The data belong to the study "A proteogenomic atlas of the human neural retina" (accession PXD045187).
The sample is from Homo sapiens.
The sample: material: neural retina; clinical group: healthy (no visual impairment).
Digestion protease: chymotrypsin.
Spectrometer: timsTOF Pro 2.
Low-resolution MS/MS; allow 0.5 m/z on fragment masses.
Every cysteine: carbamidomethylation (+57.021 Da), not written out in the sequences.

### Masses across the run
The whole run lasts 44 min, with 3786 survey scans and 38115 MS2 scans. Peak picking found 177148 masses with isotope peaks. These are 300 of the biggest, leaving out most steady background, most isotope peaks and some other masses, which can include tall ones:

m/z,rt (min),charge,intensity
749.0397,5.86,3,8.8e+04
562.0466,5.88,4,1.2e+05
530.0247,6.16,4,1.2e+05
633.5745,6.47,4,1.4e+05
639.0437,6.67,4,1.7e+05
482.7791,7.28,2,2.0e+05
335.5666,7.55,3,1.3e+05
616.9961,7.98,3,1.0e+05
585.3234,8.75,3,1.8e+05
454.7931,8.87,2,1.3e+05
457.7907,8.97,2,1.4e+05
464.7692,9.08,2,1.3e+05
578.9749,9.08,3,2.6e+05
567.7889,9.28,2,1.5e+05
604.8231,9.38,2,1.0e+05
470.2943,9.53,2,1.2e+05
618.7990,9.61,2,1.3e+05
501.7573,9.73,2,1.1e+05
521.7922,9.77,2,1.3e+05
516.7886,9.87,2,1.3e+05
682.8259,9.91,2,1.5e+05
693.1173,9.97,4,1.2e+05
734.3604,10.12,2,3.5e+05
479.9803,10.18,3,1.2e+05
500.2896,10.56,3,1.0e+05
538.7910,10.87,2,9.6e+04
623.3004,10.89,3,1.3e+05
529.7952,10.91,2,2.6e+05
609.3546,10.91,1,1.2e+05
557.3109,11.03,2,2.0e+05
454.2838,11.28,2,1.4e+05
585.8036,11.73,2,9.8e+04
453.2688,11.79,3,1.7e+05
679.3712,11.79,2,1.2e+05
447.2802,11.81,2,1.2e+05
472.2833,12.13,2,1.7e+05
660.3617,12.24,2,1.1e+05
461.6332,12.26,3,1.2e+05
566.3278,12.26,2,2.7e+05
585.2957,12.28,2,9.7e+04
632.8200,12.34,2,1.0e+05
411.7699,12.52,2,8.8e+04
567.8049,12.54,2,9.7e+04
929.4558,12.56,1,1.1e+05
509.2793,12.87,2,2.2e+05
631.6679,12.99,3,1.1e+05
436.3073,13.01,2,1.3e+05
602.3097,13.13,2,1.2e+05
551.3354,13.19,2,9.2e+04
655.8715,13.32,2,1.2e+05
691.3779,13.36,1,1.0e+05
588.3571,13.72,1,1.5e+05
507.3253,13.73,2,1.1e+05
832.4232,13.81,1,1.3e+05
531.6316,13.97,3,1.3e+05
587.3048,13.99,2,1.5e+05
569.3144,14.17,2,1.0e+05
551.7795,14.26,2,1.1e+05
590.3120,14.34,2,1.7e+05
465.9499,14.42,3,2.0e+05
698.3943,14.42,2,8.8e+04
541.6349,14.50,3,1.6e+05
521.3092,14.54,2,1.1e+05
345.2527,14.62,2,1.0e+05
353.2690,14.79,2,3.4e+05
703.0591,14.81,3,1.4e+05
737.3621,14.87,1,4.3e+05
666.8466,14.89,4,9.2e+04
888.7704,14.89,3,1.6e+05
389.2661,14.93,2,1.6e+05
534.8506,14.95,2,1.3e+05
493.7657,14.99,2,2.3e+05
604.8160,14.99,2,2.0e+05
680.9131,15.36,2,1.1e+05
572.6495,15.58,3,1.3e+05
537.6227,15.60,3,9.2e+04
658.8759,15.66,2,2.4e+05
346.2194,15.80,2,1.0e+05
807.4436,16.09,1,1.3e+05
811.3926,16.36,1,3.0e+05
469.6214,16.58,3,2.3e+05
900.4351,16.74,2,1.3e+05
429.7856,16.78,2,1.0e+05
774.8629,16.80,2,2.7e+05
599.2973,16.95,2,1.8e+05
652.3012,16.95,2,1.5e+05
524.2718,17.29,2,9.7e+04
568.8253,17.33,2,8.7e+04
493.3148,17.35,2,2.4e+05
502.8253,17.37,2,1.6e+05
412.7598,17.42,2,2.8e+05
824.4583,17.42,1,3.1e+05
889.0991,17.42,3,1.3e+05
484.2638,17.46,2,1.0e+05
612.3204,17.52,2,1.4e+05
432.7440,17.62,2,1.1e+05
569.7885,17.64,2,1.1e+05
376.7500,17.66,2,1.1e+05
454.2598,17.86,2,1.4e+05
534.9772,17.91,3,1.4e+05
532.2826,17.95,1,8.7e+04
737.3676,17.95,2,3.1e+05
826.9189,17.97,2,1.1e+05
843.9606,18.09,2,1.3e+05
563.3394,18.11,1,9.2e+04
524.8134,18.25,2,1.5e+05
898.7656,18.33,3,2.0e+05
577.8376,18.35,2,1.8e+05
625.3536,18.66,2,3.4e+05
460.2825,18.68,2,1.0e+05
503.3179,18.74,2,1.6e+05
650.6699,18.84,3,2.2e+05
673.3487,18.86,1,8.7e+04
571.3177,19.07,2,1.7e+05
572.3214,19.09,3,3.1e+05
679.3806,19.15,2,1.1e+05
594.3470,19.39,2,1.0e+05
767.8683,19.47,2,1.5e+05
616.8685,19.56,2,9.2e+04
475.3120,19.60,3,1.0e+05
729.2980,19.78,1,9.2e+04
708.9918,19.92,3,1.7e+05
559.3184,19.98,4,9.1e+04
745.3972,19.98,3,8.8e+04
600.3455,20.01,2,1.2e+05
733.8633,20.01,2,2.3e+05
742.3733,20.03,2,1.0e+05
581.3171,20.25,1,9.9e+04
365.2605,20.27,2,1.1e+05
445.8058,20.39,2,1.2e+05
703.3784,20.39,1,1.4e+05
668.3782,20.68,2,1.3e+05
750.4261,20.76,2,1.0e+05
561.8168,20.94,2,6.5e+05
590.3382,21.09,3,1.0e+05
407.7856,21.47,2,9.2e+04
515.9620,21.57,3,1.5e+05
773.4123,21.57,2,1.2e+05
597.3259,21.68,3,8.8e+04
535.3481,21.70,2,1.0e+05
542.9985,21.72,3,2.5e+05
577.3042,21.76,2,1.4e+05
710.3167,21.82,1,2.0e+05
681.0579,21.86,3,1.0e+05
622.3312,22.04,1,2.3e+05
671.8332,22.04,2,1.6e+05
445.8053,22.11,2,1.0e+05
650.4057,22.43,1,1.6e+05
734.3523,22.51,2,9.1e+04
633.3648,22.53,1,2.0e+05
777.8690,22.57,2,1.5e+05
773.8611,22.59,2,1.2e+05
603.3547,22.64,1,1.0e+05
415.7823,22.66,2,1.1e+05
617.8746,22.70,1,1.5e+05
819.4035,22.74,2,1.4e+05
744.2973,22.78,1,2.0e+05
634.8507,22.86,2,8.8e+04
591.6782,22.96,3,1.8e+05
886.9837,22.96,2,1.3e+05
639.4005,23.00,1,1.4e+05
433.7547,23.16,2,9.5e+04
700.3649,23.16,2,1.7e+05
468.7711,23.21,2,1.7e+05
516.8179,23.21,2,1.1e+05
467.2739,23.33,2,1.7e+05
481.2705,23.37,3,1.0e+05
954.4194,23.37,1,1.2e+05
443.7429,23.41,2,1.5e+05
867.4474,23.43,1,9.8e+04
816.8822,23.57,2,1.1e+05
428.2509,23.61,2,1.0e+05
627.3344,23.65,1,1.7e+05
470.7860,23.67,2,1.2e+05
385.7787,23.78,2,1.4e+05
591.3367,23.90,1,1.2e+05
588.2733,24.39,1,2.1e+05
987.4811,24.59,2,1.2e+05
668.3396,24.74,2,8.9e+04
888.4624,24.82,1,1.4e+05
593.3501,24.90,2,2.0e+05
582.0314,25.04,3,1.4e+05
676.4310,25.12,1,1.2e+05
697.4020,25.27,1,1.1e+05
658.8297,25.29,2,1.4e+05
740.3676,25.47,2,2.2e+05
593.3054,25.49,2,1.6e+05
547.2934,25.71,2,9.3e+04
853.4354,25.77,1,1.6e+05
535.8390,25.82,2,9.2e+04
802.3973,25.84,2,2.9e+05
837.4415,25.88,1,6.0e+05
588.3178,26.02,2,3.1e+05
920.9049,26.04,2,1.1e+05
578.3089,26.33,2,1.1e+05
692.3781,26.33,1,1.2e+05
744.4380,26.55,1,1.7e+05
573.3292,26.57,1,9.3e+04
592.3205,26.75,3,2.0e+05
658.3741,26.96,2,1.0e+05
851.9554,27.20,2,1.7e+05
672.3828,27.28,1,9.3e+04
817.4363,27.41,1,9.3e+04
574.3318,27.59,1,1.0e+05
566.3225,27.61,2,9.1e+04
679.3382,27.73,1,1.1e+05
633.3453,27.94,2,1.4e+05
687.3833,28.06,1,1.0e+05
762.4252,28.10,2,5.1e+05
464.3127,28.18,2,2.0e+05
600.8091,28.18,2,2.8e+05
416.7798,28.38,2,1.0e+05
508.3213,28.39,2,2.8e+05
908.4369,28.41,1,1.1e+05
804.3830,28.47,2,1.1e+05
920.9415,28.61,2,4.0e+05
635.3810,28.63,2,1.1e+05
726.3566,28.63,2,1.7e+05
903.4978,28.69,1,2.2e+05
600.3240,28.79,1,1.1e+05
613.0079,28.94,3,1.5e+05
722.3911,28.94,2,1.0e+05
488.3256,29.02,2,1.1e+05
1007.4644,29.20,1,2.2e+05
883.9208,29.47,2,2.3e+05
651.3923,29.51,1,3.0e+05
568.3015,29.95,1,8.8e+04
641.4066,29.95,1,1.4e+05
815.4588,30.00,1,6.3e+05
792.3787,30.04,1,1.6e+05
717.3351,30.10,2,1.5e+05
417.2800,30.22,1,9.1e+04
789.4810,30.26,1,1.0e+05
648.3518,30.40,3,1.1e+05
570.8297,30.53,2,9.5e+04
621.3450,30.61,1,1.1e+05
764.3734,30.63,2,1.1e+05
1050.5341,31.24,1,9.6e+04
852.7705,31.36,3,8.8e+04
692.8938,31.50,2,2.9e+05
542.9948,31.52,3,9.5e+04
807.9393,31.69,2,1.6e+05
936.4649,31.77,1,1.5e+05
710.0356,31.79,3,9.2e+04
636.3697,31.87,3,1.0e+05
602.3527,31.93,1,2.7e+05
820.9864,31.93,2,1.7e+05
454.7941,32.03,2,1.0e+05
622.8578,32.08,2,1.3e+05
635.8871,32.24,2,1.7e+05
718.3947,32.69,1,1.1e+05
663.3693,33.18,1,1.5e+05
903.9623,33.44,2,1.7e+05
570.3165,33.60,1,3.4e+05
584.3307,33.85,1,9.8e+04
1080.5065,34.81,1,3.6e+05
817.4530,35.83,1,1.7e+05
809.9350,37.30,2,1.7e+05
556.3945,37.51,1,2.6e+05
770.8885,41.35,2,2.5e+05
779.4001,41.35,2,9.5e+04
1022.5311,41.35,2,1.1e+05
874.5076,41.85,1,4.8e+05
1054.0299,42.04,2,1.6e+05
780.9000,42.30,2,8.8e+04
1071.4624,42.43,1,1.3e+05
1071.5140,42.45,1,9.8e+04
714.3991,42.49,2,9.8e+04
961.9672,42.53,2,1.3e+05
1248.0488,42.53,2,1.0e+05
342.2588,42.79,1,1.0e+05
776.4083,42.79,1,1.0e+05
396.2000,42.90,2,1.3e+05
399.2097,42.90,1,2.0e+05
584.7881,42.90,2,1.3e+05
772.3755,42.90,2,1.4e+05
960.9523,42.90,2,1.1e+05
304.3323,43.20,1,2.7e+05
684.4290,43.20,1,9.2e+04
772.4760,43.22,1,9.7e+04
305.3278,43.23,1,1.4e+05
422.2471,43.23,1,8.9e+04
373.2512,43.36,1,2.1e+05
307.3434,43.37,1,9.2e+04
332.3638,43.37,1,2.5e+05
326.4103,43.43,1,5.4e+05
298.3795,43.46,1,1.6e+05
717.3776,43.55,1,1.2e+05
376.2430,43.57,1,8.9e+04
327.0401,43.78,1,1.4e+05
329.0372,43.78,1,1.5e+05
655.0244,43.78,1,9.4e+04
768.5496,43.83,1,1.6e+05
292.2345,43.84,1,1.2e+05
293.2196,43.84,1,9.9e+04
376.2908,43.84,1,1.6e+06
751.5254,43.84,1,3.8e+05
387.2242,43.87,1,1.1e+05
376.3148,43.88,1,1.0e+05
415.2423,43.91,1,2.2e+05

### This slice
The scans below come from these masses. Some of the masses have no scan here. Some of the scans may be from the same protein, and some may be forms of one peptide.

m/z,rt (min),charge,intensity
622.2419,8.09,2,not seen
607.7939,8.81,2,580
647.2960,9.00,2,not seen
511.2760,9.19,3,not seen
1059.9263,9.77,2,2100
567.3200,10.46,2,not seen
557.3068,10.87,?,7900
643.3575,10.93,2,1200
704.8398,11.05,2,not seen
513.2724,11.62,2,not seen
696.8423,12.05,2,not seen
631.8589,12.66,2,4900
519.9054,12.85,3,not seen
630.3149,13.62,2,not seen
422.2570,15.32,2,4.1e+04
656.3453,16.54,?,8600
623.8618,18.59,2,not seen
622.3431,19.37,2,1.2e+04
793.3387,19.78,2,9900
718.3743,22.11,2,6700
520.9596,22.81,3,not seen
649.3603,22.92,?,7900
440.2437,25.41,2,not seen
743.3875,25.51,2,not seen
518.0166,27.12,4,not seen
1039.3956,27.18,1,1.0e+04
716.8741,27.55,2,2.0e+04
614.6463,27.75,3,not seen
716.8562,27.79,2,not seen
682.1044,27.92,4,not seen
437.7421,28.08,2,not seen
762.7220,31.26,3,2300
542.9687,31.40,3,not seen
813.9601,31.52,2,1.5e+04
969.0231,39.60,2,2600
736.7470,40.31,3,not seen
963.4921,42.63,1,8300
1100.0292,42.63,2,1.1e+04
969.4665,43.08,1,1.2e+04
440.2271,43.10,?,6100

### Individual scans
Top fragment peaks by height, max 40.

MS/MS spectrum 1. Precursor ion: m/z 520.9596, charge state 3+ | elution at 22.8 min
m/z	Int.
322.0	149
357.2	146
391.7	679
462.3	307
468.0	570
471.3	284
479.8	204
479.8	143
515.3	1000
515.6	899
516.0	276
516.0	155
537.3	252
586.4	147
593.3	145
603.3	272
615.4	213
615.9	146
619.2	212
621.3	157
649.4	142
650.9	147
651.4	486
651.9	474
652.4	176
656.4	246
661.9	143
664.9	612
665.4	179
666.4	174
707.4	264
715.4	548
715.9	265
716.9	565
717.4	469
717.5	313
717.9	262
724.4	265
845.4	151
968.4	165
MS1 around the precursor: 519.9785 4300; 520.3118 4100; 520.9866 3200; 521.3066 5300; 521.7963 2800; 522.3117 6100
Peptide candidates:
- KMEVDQLKKEVTL | 0.99
Explained peaks: y6 717.5, y8 2+ 479.8, y9 2+ 537.3, y10 3+ 391.7, y11 2+ 651.4, y12 2+ 716.9, b5 603.3, b10 2+ 615.4, b11 2+ 664.9, b12 2+ 715.4, b6-H2O 2+ 357.2, prec-H2O 3+ 515.3

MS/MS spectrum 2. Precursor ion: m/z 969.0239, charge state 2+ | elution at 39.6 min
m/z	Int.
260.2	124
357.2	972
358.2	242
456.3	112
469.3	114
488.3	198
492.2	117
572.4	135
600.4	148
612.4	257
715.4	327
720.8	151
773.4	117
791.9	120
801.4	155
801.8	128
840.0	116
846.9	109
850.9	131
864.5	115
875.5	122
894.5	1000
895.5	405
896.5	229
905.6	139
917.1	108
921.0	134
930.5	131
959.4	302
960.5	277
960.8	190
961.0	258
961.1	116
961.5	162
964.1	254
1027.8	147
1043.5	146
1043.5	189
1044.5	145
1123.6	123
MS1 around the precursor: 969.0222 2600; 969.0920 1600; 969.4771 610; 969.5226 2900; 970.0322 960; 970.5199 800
Peptide candidates:
- PFLELDTNLPANRVPAGL | 0.99
Explained peaks: y3 260.2, y4 357.2, y5 456.3, y6 612.4, y9 894.5, y16 2+ 846.9, b3 358.2, b5 600.4, b6 715.4, b8 930.5, b9 1043.5, b4-H2O 469.3, b10-NH3 1123.6, a5 572.4, y9 iso1 895.5, b9 iso1 1044.5

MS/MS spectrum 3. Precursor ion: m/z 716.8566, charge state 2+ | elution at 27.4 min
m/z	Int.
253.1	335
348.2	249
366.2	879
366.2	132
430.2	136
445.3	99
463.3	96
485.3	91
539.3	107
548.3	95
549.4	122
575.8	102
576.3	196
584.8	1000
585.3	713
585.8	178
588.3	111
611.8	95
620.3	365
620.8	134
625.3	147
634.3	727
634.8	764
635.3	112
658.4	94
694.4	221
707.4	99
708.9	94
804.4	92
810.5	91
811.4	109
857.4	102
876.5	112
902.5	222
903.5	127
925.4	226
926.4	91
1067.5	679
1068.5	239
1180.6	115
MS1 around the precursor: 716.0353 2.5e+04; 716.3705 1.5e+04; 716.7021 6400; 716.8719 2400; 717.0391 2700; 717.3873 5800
Peptide candidates:
- HDIPIYADKDVF | 0.99
Explained peaks: y6 694.4, y7 857.4, y9 1067.5, y10 1180.6, b2 253.1, b3 366.2, b4 463.3, b5 576.3, b7 810.5, b8 925.4, b10 2+ 584.8, b11 2+ 634.3, b3-H2O 348.2, b4-H2O 445.3, a5 548.3, b8 iso1 926.4, y9 iso1 1068.5

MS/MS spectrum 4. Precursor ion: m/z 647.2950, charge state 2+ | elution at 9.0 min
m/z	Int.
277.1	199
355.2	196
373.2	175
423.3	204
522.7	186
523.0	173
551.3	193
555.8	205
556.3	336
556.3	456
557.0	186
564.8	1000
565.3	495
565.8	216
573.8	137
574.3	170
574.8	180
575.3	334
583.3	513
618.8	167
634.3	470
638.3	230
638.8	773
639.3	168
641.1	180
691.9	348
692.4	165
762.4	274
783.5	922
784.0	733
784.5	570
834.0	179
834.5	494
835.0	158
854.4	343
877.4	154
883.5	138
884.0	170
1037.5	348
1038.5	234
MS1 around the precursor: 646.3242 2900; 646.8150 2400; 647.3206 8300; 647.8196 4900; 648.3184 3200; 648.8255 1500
Peptide candidates:
- GAQCDKPNKEF | 0.99
Explained peaks: y3 423.3, y5 634.3, y6 762.4, y7 877.4, y8 1037.5, y9 2+ 583.3, y10 2+ 618.8, b10 2+ 564.8, y2-H2O 277.1, prec-H2O 2+ 638.3, y8 iso1 1038.5

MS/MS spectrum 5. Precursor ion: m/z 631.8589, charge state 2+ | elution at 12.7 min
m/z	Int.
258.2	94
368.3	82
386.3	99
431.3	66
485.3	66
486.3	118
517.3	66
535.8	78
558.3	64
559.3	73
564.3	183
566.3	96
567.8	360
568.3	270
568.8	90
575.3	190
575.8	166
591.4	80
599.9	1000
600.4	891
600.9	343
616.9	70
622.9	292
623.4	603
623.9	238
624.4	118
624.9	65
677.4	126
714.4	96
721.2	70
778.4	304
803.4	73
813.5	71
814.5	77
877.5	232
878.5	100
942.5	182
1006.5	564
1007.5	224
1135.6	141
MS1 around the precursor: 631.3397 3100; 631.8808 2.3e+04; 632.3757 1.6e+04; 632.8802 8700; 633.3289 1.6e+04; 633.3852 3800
Peptide candidates:
- KKEVTLERM(ox)L | 0.99
Explained peaks: y4 564.3, y5 677.4, y6 778.4, y7 877.5, y8 1006.5, y9 2+ 567.8, b3 386.3, b4 485.3, b9 2+ 566.3, b3-H2O 368.3, b5-H2O 568.3, a5 558.3, prec-H2O 2+ 622.9, y7 iso1 878.5, y8 iso1 1007.5

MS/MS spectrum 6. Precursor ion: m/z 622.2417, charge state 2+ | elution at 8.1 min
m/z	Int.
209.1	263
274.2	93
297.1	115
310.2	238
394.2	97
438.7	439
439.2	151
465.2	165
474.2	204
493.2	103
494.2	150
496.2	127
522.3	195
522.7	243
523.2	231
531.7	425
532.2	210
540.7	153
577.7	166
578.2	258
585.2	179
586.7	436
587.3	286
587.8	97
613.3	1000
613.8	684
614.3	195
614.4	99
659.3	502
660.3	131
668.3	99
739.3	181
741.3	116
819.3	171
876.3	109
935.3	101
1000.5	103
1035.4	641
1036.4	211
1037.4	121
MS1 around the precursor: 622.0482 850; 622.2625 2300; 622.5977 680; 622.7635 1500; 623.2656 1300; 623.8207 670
Peptide candidates:
- AHTDCPGHADY | 0.99
Explained peaks: y2 297.1, y6 659.3, y7 819.3, y9 1035.4, y10 2+ 586.7, b2 209.1, b3 310.2, b5 585.2, b7 739.3, b8 876.3, b8 2+ 438.7, b9 2+ 474.2, b10 2+ 531.7, prec-H2O 2+ 613.3, y6 iso1 660.3, y9 iso1 1036.4

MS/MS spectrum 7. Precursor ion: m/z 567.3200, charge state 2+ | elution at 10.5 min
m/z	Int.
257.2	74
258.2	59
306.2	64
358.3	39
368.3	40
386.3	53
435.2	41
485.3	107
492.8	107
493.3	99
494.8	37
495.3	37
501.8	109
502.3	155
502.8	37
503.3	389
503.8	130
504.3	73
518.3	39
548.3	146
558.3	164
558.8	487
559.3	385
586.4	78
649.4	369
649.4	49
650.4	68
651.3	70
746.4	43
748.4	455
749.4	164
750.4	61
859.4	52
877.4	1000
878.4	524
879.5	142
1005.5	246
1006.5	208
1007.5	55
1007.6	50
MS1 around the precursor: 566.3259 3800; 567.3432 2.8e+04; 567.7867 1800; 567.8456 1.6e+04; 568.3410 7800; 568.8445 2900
Relative to scan 5, this peptide measures about 129.08 Da lighter. Recurring here: that scan's b3 and b4. Shifted by that mass: that scan's y4 to 435.2 (y3 here), y5 to 548.3 (y4 here), y6 to 649.4 (y5 here), y7 to 748.4 (y6 here), y8 to 877.4 (y7 here).
Peptide candidates:
- KKEVTLERM | 0.99
Explained peaks: y2 306.2, y3 435.2, y4 548.3, y5 649.4, y6 748.4, y7 877.4, y8 1005.5, y8 2+ 503.3, b2 257.2, b3 386.3, b4 485.3, b5 586.4, b8 2+ 492.8, y7-H2O 859.4, b3-H2O 368.3, a3 358.3, prec-H2O 2+ 558.3, y6 iso1 749.4, y7 iso1 878.4

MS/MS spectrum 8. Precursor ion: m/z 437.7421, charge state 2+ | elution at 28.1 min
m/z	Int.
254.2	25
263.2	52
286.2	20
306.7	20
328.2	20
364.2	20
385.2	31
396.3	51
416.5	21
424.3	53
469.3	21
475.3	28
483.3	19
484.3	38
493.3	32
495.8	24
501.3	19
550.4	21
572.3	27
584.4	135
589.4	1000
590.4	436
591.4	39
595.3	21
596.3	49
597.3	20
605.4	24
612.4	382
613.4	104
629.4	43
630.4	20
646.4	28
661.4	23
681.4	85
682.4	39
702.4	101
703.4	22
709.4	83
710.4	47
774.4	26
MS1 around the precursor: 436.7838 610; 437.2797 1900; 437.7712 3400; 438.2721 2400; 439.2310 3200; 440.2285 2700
Peptide candidates:
- DLRVQPF | 0.80
Explained peaks: y2 263.2, y5 646.4, b3 385.2, b4 484.3, b5 612.4, b6 709.4, y5-NH3 629.4, b5-NH3 595.3, a5 584.4, a6 681.4, b5 iso1 613.4, y5-NH3 iso1 630.4, b6 iso1 710.4

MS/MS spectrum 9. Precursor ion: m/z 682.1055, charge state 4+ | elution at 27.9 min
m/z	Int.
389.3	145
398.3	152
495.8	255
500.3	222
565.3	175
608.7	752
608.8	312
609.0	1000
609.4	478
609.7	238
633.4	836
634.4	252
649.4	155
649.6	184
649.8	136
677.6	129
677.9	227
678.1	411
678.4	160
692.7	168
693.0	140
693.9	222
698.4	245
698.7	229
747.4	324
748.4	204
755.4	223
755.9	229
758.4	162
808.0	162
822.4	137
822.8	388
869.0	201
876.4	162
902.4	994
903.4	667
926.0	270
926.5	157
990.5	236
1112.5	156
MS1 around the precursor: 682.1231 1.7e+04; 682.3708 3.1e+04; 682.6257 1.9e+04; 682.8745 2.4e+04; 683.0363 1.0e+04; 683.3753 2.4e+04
Peptide candidates:
- VEERSGEDPLVKGIPEDKNPFKEL | 0.99
Explained peaks: y3 389.3, y5 633.4, y6 747.4, y8 990.5, y8 2+ 495.8, y12 2+ 693.9, y23 3+ 876.4, b8 902.4, b10 1112.5, b14 2+ 755.4, b17 2+ 926.0, b22 3+ 822.8, y16 3+ or y10 2+ 608.7, b19 3+ or b13 2+ 698.7, prec-H2O 4+ 677.9, y5 iso1 634.4, y6 iso1 748.4, b8 iso1 903.4

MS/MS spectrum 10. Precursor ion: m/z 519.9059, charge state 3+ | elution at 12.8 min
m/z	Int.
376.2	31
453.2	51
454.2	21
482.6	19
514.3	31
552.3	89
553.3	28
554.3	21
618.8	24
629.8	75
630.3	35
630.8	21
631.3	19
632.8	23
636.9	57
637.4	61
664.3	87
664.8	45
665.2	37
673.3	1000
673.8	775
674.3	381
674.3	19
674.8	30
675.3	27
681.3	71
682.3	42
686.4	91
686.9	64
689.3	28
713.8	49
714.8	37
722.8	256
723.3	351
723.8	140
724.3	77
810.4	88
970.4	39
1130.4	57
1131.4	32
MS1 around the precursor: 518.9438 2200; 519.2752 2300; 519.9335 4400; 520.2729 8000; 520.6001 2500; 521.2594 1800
Peptide candidates:
- LVSKCCEEVRDY | 0.99
Explained peaks: y3 453.2, y4 552.3, y5 681.3, y6 810.4, y7 970.4, y8 1130.4, y9 2+ 629.8, y10 2+ 673.3, y11 2+ 722.8, y11-H2O 2+ 713.8, y5-NH3 or y10-H2O 2+ 664.3, y3 iso1 454.2, y8 iso1 1131.4

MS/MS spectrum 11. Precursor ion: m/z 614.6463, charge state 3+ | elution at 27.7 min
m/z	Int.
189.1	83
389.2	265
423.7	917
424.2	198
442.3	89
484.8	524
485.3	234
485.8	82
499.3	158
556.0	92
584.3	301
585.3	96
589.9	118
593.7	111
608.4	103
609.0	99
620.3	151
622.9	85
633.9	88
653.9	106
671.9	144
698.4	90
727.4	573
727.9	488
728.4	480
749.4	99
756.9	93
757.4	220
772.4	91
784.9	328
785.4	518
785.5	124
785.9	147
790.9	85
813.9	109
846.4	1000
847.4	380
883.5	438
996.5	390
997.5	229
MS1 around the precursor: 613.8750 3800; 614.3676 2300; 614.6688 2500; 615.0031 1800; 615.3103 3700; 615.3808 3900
Peptide candidates:
- SGEDPLVKGIPEDKNPF | 0.99
Explained peaks: y5 620.3, y6 749.4, y7 846.4, y7 2+ 423.7, y13 2+ 727.4, y13 3+ 485.3, y14 2+ 784.9, b4 389.2, b7 698.4, b9 883.5, b9 2+ 442.3, b10 996.5, prec-H2O 3+ 609.0, y7 iso1 847.4, b10 iso1 997.5

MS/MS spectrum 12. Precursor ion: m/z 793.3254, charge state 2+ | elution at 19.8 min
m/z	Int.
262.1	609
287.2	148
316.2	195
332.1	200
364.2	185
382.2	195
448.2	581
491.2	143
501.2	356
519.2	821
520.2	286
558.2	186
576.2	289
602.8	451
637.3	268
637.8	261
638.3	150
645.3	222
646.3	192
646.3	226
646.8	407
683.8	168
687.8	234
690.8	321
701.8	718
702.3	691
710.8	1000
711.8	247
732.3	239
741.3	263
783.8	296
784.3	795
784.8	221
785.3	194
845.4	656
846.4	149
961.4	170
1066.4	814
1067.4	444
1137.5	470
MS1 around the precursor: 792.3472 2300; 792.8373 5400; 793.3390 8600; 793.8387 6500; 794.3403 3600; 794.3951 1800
Peptide candidates:
- KASGDGESLDEDSEF | 0.99
Explained peaks: y3 382.2, y6 741.3, b3 287.2, b7 645.3, b8 732.3, b9 845.4, b12 2+ 602.8, b13 2+ 646.3, b14 2+ 710.8, y3-H2O 364.2, a4 316.2, prec-H2O 2+ 784.3, b9 iso1 846.4

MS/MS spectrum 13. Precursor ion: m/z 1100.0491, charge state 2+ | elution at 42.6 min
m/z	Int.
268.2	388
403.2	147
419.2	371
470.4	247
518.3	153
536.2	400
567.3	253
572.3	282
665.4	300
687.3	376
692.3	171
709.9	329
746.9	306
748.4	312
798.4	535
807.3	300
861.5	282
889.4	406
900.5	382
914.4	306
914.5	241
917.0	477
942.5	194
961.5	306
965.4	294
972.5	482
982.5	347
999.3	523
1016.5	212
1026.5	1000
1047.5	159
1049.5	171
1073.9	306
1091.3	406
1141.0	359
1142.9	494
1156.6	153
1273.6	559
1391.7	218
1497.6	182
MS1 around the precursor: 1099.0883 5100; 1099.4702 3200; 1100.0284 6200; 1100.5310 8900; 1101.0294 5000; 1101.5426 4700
Peptide candidates: none found

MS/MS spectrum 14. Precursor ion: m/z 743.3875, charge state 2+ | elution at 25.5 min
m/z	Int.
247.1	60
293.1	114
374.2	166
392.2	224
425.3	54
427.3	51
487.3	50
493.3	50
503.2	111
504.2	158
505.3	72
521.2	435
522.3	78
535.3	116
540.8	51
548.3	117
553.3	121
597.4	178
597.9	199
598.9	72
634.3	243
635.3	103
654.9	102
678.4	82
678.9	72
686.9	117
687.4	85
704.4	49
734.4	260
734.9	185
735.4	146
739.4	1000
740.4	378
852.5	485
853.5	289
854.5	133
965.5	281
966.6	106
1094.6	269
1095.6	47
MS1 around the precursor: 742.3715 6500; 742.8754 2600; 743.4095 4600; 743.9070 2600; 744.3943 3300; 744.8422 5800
Peptide candidates:
- EYVEILGEQRHL | 0.99
Explained peaks: y3 425.3, y4 553.3, y6 739.4, y7 852.5, y8 965.5, y9 1094.6, y10 2+ 597.4, y11 2+ 678.9, b2 293.1, b3 392.2, b4 521.2, b5 634.3, y4-H2O 535.3, b3-H2O 374.2, b4-H2O 503.2, b4-NH3 504.2, a4 493.3, prec-H2O 2+ 734.4, b4-NH3 iso1 505.3, b4 iso1 522.3, b5 iso1 635.3, y6 iso1 740.4, y7 iso1 853.5, y8 iso1 966.6, y9 iso1 1095.6

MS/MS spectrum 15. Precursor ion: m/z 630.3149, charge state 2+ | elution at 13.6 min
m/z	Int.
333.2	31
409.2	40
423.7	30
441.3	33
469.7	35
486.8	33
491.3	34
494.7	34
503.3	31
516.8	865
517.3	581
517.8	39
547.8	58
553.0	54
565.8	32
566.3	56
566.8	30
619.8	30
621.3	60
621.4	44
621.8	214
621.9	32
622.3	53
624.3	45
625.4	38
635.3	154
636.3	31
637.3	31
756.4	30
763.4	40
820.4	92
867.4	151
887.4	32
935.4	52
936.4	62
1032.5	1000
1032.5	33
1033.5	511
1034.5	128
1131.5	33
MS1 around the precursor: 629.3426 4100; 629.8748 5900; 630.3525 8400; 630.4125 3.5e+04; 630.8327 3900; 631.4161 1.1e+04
Peptide candidates:
- KVPDGKPENEF | 0.99
Explained peaks: y3 409.2, y5 635.3, y6 763.4, y7 820.4, y8 935.4, y9 1032.5, y9 2+ 516.8, y10 1131.5, y10 2+ 566.3, b6 625.4, prec-H2O 2+ 621.3, y5 iso1 636.3

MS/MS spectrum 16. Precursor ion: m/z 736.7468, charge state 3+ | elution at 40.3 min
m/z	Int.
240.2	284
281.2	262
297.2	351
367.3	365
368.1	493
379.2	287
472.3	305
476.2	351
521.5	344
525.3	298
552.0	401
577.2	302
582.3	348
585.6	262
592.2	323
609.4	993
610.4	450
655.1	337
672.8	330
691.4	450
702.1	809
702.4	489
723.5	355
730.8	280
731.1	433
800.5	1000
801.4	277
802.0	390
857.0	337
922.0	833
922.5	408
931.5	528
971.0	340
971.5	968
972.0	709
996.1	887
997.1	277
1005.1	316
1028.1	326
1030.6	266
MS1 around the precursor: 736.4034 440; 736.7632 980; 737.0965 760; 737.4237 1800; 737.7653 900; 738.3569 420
Peptide candidates:
- PGIVELPTLEELKVDEVKIS | 0.90
Explained peaks: y9 1030.6, y14 2+ 800.5, y15 2+ 857.0, y17 2+ 971.0, y18 2+ 1028.1, b4 367.3, b6 609.4, b10 2+ 525.3, b17 2+ 931.5, b18 2+ 996.1, a3 240.2, prec-H2O 3+ 731.1, b6 iso1 610.4

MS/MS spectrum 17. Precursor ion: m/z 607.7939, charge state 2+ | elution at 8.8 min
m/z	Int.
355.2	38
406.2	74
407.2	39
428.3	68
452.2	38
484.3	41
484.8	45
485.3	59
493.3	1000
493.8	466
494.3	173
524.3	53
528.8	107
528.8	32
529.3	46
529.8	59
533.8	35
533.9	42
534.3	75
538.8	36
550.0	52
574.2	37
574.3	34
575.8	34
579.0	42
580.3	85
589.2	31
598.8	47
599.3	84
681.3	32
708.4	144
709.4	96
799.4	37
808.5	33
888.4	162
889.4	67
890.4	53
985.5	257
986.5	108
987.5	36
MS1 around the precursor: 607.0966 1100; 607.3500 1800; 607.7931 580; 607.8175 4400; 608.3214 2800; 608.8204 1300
Peptide candidates:
- ASAPPQEQKQM | 0.99
Explained peaks: y7 888.4, y8 985.5, y8 2+ 493.3, y9 2+ 528.8, b7 681.3, prec-H2O 2+ 598.8, y7 iso1 889.4, y8 iso1 986.5

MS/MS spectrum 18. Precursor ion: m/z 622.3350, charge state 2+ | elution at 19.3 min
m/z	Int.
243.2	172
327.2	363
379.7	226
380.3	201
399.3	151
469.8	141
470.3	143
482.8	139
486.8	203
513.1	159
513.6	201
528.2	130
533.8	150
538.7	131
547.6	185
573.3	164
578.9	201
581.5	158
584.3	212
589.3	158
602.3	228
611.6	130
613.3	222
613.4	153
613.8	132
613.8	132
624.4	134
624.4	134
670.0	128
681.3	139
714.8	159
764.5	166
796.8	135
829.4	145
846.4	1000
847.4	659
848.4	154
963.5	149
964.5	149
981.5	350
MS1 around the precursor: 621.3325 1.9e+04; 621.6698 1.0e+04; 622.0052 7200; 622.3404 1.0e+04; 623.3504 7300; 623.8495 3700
Peptide candidates:
- VKGIPEDKNPF | 0.55
Explained peaks: y7 846.4, b6 624.4, b9 981.5, y5-H2O 602.3, y7-NH3 829.4, b4-H2O 380.3, b9-H2O 963.5, b9-NH3 964.5, prec-H2O 2+ 613.3, y7 iso1 847.4

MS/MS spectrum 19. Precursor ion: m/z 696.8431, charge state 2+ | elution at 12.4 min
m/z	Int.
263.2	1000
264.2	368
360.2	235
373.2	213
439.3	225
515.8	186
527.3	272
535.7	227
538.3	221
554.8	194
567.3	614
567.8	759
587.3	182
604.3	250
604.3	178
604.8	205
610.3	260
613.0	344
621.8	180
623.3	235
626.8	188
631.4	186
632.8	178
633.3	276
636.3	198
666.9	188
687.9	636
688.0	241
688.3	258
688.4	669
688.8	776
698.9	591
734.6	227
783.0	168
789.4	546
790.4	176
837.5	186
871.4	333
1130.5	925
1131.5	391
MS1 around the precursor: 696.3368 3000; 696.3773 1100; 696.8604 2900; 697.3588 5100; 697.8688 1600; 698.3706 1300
Peptide candidates:
- KMKSEPDKADPF | 0.90
Explained peaks: y2 263.2, y7 789.4, y10 2+ 567.3, y11 2+ 632.8, b5 604.3, b10 1130.5, b5-NH3 587.3, a3 or y3-H2O 360.2, prec-H2O 2+ 687.9, y7 iso1 790.4, b10 iso1 1131.5

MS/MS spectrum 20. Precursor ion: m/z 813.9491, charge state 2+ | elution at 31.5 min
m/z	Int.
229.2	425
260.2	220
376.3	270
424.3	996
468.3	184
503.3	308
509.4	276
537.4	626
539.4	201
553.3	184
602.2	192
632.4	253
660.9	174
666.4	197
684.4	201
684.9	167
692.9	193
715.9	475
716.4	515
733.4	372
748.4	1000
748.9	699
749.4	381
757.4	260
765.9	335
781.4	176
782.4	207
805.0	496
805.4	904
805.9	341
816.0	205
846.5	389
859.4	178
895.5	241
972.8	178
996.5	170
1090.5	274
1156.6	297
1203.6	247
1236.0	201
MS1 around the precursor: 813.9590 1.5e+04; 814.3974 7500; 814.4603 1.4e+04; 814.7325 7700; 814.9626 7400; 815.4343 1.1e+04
Peptide candidates:
- PVINIEDLTEKDKL | 0.99
Explained peaks: y2 260.2, y4 503.3, y5 632.4, y6 733.4, y7 846.5, y9 1090.5, y10 1203.6, y12 2+ 715.9, b4 424.3, b5 537.4, b6 666.4, b7 781.4, b12 2+ 684.4, b13 2+ 748.4, a5 509.4, prec-H2O 2+ 805.0

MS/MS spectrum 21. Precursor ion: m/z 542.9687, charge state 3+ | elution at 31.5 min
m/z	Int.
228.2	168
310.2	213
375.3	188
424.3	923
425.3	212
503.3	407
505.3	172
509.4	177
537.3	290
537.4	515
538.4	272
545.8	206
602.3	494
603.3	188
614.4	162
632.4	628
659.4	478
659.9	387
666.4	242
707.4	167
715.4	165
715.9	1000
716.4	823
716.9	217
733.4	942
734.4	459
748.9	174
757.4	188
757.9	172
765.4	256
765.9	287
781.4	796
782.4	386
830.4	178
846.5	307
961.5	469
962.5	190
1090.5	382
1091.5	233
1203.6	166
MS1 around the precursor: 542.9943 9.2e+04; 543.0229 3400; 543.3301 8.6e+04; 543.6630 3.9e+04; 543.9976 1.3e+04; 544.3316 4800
The same neutral mass as scan 20, in a different charge state and at about the same time. Shared peaks include that scan's b7, y4, y5, y6, y7, y9, y10 and y12 2+.
Peptide candidates:
- PVINIEDLTEKDKL | 0.99
Explained peaks: y3 375.3, y4 503.3, y5 632.4, y6 733.4, y7 846.5, y8 961.5, y9 1090.5, y9 2+ 545.8, y10 1203.6, y10 2+ 602.3, y11 2+ 659.4, y12 2+ 715.9, y13 2+ 765.4, b3 310.2, b4 424.3, b5 537.4, b6 666.4, b7 781.4, y5-H2O 614.4, y6-H2O 715.4, a5 509.4, b4 iso1 425.3, y6 iso1 734.4, b7 iso1 782.4, y8 iso1 962.5, y9 iso1 1091.5

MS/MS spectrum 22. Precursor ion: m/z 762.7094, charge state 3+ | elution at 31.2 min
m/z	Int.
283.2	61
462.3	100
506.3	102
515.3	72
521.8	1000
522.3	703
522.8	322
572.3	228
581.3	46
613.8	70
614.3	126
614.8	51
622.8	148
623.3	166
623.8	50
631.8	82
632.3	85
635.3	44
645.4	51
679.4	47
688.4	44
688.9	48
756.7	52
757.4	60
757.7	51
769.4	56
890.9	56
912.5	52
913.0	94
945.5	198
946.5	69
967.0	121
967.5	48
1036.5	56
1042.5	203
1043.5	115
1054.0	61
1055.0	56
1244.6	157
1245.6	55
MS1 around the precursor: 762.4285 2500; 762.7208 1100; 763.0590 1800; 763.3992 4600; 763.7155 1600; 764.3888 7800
Peptide candidates:
- NTLDRWIDETPPVDQPSRF | 0.90
Explained peaks: y4 506.3, y8 945.5, y9 1042.5, y9 2+ 521.8, b10 1244.6, b10 2+ 622.8, b15 2+ 890.9, y15-H2O 2+ 913.0, b10-H2O 2+ 613.8, y10 2+ or b9 2+ 572.3, prec-H2O 3+ 756.7, y8 iso1 946.5, y9 iso1 1043.5, b10 iso1 1245.6

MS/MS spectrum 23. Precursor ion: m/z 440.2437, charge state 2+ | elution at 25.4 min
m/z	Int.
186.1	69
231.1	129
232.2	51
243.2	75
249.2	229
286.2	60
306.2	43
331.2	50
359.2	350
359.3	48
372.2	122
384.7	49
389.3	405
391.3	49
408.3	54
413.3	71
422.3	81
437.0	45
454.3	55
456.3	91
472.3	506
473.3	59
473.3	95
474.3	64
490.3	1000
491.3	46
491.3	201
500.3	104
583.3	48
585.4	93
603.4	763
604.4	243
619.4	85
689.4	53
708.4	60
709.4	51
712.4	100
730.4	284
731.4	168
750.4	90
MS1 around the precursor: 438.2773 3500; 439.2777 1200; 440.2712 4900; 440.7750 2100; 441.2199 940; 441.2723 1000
Peptide candidates:
- EFLTKEL | 0.99
Explained peaks: y3 389.3, y4 490.3, y5 603.4, y6 750.4, b4 491.3, b5 619.4, y2-H2O 243.2, y5-H2O 585.4, b6-H2O 730.4, a2 249.2, b3-H2O or y3-NH3 372.2, y5 iso1 604.4

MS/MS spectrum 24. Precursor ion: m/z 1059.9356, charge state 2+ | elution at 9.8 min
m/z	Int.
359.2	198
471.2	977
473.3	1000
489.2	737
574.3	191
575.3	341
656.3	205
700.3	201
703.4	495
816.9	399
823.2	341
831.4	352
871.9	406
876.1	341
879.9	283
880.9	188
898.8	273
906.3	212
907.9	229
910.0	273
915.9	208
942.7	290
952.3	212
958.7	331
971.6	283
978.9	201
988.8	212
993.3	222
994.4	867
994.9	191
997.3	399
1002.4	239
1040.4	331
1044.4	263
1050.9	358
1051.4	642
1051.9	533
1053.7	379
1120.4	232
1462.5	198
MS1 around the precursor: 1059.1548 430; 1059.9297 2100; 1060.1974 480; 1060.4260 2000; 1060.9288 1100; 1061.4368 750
Peptide candidates:
- SEGSQPAEEEEDQETPSRN | 0.99
Explained peaks: y4 473.3, y5 574.3, y6 703.4, y7 831.4, y12 1462.5, y15 2+ 879.9, y17 2+ 952.3, b5 489.2, b10 1044.4, y3-NH3 359.2, b5-H2O 471.2, prec-H2O 2+ 1051.4

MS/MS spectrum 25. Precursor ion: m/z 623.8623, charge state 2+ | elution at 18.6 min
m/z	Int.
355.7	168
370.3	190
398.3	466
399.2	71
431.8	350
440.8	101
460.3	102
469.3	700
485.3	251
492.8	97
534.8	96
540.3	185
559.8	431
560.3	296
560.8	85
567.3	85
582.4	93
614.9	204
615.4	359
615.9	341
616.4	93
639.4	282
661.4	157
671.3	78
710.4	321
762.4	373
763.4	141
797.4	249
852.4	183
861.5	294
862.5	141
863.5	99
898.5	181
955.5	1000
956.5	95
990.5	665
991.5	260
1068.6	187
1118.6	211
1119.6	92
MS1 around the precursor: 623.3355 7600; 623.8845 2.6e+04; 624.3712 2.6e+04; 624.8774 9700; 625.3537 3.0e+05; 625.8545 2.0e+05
Compared with scan 5, the neutral mass is about 15.99 Da lighter. Recurring here: scan 5's b4. Moved by the same mass, divided by the ion's charge: scan 5's y5 to 661.4, y6 to 762.4, y7 to 861.5, y8 to 990.5, y9 2+ to 559.8.
Peptide candidates:
- KKEVTLERML | 0.99
Explained peaks: y5 661.4, y6 762.4, y7 861.5, y8 990.5, y9 1118.6, y9 2+ 559.8, b4 485.3, b8 2+ 492.8, a6 671.3, prec-H2O 2+ 614.9, y6 iso1 763.4, y7 iso1 862.5, y8 iso1 991.5, y9 iso1 1119.6

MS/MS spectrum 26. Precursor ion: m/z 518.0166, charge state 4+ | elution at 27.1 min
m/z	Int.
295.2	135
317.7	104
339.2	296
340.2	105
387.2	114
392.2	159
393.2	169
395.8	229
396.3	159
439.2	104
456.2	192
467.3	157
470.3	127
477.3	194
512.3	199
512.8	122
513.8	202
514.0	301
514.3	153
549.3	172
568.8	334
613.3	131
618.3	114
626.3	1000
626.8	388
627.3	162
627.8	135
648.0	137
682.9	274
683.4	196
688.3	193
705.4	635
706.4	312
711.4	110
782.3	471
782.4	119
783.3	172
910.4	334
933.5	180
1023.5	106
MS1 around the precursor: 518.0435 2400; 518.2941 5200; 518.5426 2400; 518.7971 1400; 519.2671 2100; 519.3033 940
Peptide candidates:
- KDKDFAIDIIKSTHDHW | 0.99
Explained peaks: y6 782.3, y7 910.4, y8 1023.5, y8 2+ 512.3, y9 2+ 568.8, y10 2+ 626.3, y11 2+ 682.9, y16 3+ 648.0, b5 2+ 317.7, b6 705.4, b8 933.5, b8 2+ 467.3, y3-H2O 439.2, b4-NH3 470.3, b6-NH3 or b12 2+ 688.3, prec-H2O 4+ 513.8, b6 iso1 706.4

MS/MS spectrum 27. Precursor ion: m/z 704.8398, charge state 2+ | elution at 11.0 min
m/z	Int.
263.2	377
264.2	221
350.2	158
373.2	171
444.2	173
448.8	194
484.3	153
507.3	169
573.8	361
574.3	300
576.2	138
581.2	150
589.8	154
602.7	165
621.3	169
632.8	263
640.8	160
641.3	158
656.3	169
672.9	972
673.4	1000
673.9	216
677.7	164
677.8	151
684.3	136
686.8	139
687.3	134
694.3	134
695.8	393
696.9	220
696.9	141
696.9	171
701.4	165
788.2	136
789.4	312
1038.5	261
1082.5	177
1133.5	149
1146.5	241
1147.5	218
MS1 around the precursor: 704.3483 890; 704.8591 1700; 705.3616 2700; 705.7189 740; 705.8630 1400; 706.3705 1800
Compared with scan 19, this peptide measures about 15.99 Da heavier. Shared peaks include scan 19's y2 and y7. Moved by the same mass, divided by the ion's charge: that scan's b10 to 1146.5, y11 2+ to 640.8.
Peptide candidates:
- KM(ox)KSEPDKADPF | 0.90
Explained peaks: y2 263.2, y7 789.4, y10 1133.5, y11 2+ 640.8, b10 1146.5, b10 2+ 573.8, prec-H2O 2+ 695.8, b10 iso1 1147.5

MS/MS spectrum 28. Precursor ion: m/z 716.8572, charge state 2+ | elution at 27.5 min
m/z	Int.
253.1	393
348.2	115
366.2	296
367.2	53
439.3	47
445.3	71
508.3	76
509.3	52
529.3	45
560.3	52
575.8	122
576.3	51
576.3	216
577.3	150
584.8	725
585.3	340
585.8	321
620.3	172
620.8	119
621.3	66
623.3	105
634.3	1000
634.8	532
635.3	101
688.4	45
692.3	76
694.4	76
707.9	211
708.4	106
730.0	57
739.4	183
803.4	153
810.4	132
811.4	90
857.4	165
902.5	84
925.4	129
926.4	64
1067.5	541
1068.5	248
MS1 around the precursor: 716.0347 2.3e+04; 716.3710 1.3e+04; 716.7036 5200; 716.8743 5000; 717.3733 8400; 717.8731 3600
Same precursor as scan 3 and at about the same time. Shared peaks include that scan's b5, b7, b8, b10 2+, b11 2+, y6, y7 and y9.
Peptide candidates:
- HDIPIYADKDVF | 0.99
Explained peaks: y4 508.3, y5 623.3, y6 694.4, y7 857.4, y9 1067.5, b2 253.1, b3 366.2, b5 576.3, b6 739.4, b7 810.4, b8 925.4, b10 2+ 584.8, b11 2+ 634.3, b3-H2O 348.2, b4-H2O 445.3, prec-H2O 2+ 707.9, b3 iso1 367.2, b8 iso1 926.4, y9 iso1 1068.5

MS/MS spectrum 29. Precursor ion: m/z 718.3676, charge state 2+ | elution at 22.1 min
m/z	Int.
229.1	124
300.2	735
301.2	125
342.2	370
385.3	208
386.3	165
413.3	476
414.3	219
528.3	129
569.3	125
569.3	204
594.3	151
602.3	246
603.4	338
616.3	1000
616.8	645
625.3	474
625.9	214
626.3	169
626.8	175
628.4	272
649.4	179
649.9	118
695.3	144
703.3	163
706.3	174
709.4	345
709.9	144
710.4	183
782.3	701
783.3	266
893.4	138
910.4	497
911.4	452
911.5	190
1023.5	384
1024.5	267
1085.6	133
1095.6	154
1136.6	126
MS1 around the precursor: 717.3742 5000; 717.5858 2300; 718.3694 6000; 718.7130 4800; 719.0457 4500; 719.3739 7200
Against scan 26, the neutral mass is about 633.32 Da lighter. The peaks in common include scan 26's y6, y7, y8 and y9 2+. Shifted by that mass: that scan's b8 to 300.2 (b3 here).
Peptide candidates:
- AIDIIKSTHDHW | 0.99
Explained peaks: y2 342.2, y4 594.3, y5 695.3, y6 782.3, y7 910.4, y8 1023.5, y9 1136.6, y9 2+ 569.3, b3 300.2, b4 413.3, b11 2+ 616.3, y7-NH3 893.4, a4 385.3, prec-H2O 2+ 709.4, y6 iso1 783.3, y8 iso1 1024.5

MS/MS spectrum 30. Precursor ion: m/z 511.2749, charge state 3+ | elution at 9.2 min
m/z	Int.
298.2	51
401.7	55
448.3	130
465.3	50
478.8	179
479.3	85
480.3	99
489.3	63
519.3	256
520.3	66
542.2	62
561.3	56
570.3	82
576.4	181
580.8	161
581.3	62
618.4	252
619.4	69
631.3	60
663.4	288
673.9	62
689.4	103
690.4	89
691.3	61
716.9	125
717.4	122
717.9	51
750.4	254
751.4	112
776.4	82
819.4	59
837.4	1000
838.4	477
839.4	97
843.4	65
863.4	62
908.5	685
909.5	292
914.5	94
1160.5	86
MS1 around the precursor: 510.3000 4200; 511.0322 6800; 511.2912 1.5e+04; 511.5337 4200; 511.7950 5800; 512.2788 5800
Peptide candidates:
- VSGKPAESSAVAATEK | 0.90
Explained peaks: y4 448.3, y5 519.3, y6 618.4, y7 689.4, y8 776.4, y9 863.4, y12 1160.5, y12 2+ 580.8, y15 2+ 716.9, b9 843.4, b10 914.5, y5 iso1 520.3, y6 iso1 619.4

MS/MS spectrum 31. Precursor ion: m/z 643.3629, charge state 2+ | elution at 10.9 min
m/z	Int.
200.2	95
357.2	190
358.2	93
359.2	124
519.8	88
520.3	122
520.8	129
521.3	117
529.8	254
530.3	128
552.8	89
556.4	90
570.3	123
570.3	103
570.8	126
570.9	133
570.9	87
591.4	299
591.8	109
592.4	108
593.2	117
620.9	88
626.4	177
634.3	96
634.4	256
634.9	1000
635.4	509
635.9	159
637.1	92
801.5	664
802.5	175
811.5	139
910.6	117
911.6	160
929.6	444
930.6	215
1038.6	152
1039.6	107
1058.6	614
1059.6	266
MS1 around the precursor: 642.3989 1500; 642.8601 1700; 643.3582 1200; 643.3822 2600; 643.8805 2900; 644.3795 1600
Peptide candidates:
- NIEKGRLVQTQ | 0.99
Explained peaks: y7 801.5, y8 929.6, y9 1058.6, y9 2+ 529.8, b3 357.2, b7 811.5, b8 910.6, b9 1038.6, b9 2+ 519.8, y3-NH3 359.2, y8-H2O 911.6, a2 200.2, y5-H2O or b10 2+ 570.3, prec-H2O 2+ 634.4, y7 iso1 802.5, y8 iso1 930.6, b9 iso1 1039.6, y9 iso1 1059.6

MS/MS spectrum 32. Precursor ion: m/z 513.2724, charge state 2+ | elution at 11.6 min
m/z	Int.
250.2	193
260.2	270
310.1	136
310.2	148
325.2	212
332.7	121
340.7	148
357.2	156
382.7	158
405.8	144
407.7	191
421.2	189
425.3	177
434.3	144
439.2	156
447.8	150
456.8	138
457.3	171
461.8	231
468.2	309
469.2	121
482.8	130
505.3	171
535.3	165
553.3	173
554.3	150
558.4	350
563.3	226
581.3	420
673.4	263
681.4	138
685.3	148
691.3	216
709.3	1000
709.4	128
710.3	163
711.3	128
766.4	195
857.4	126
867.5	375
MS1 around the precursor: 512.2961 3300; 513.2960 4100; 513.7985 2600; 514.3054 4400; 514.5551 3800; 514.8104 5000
Peptide candidates:
- ASGHDLQGKL | 0.99
Explained peaks: y2 260.2, y5 558.4, y6 673.4, y7 2+ 405.8, y8 867.5, y8 2+ 434.3, b5 468.2, b6 581.3, b7 709.3, b8 766.4, b6-H2O 563.3, b7-H2O 691.3, a4 325.2, a6 553.3, a7 681.4, b5 iso1 469.2

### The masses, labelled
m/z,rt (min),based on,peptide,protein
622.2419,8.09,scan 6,AHTDCPGHADY,TUFM
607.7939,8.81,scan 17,ASAPPQEQKQM,PABPC1
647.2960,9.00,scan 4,GAQCDKPNKEF,NDUFA8
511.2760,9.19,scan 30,VSGKPAESSAVAATEK,NDUFA7
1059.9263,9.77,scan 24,SEGSQPAEEEEDQETPSRN,ACIN1
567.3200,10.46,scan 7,KKEVTLERM,GNGT1
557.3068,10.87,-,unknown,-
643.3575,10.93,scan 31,NIEKGRLVQTQ,ATP6V1E1 (or a close relative)
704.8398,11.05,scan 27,KM(ox)KSEPDKADPF,NAP1L4
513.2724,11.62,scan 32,ASGHDLQGKL,NDUFA7
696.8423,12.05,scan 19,KMKSEPDKADPF,NAP1L4
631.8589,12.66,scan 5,KKEVTLERM(ox)L,GNGT1
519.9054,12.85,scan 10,LVSKCCEEVRDY,GNGT1
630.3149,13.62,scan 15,KVPDGKPENEF,PPA1
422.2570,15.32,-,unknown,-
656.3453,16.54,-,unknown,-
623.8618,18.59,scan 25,KKEVTLERML,GNGT1
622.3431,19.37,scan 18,VKGIPEDKNPF (uncertain),"GNGT1 (or a close relative), if the peptide is right"
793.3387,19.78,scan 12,KASGDGESLDEDSEF,NAP1L4
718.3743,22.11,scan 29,AIDIIKSTHDHW,PPA1
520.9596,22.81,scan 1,KMEVDQLKKEVTL,GNGT1
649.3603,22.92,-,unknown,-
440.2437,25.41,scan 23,EFLTKEL,DDT (or a close relative)
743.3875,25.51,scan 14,EYVEILGEQRHL,SF3A3
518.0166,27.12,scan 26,KDKDFAIDIIKSTHDHW,PPA1
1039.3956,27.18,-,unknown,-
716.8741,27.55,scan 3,HDIPIYADKDVF,PPA1
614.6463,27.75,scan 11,SGEDPLVKGIPEDKNPF,GNGT1 (or a close relative)
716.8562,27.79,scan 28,HDIPIYADKDVF,PPA1
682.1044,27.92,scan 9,VEERSGEDPLVKGIPEDKNPFKEL,GNGT1
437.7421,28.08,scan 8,DLRVQPF (uncertain),-
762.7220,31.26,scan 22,NTLDRWIDETPPVDQPSRF,PTPA
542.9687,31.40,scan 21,PVINIEDLTEKDKL,GNGT1
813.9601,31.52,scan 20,PVINIEDLTEKDKL,GNGT1
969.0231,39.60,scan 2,PFLELDTNLPANRVPAGL,DDT (or a close relative)
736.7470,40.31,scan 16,PGIVELPTLEELKVDEVKIS,NDUFA8
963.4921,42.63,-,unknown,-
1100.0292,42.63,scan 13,unknown,-
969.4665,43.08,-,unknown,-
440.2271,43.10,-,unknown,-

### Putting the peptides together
- Scans 1, 5, 7, 9, 10, 11, 20, 21 and 25: 7 peptides of Guanine nucleotide-binding protein G(T) subunit gamma-T1 (GNGT1, P63211). These scans cover residues 2-67 of its 74 residues. 1 of the peptides could also come from a close relative. Scan 18 may belong here too.
- Scans 2 and 23: 2 peptides of D-dopachrome decarboxylase (DDT, P30046). These scans cover residues 2-19 and 83-89 of its 118 residues. Each could also come from a close relative.
- Scans 3, 15, 26, 28 and 29: 4 peptides of Inorganic pyrophosphatase (PPA1, Q15181). These scans cover residues 33-44, 194-204 and 211-227 of its 289 residues.
- Scans 4 and 16: 2 peptides of NADH dehydrogenase [ubiquinone] 1 alpha subcomplex subunit 8 (NDUFA8, P51970). These scans cover residues 2-21 and 33-43 of its 172 residues.
- Scans 12, 19 and 27: 2 peptides of Nucleosome assembly protein 1-like 4 (NAP1L4, Q99733). These scans cover residues 226-237 and 297-311 of its 375 residues.
- Scans 30 and 32: 2 peptides of NADH dehydrogenase [ubiquinone] 1 alpha subcomplex subunit 7 (NDUFA7, O95182). These scans cover residues 15-24 and 77-92 of its 113 residues.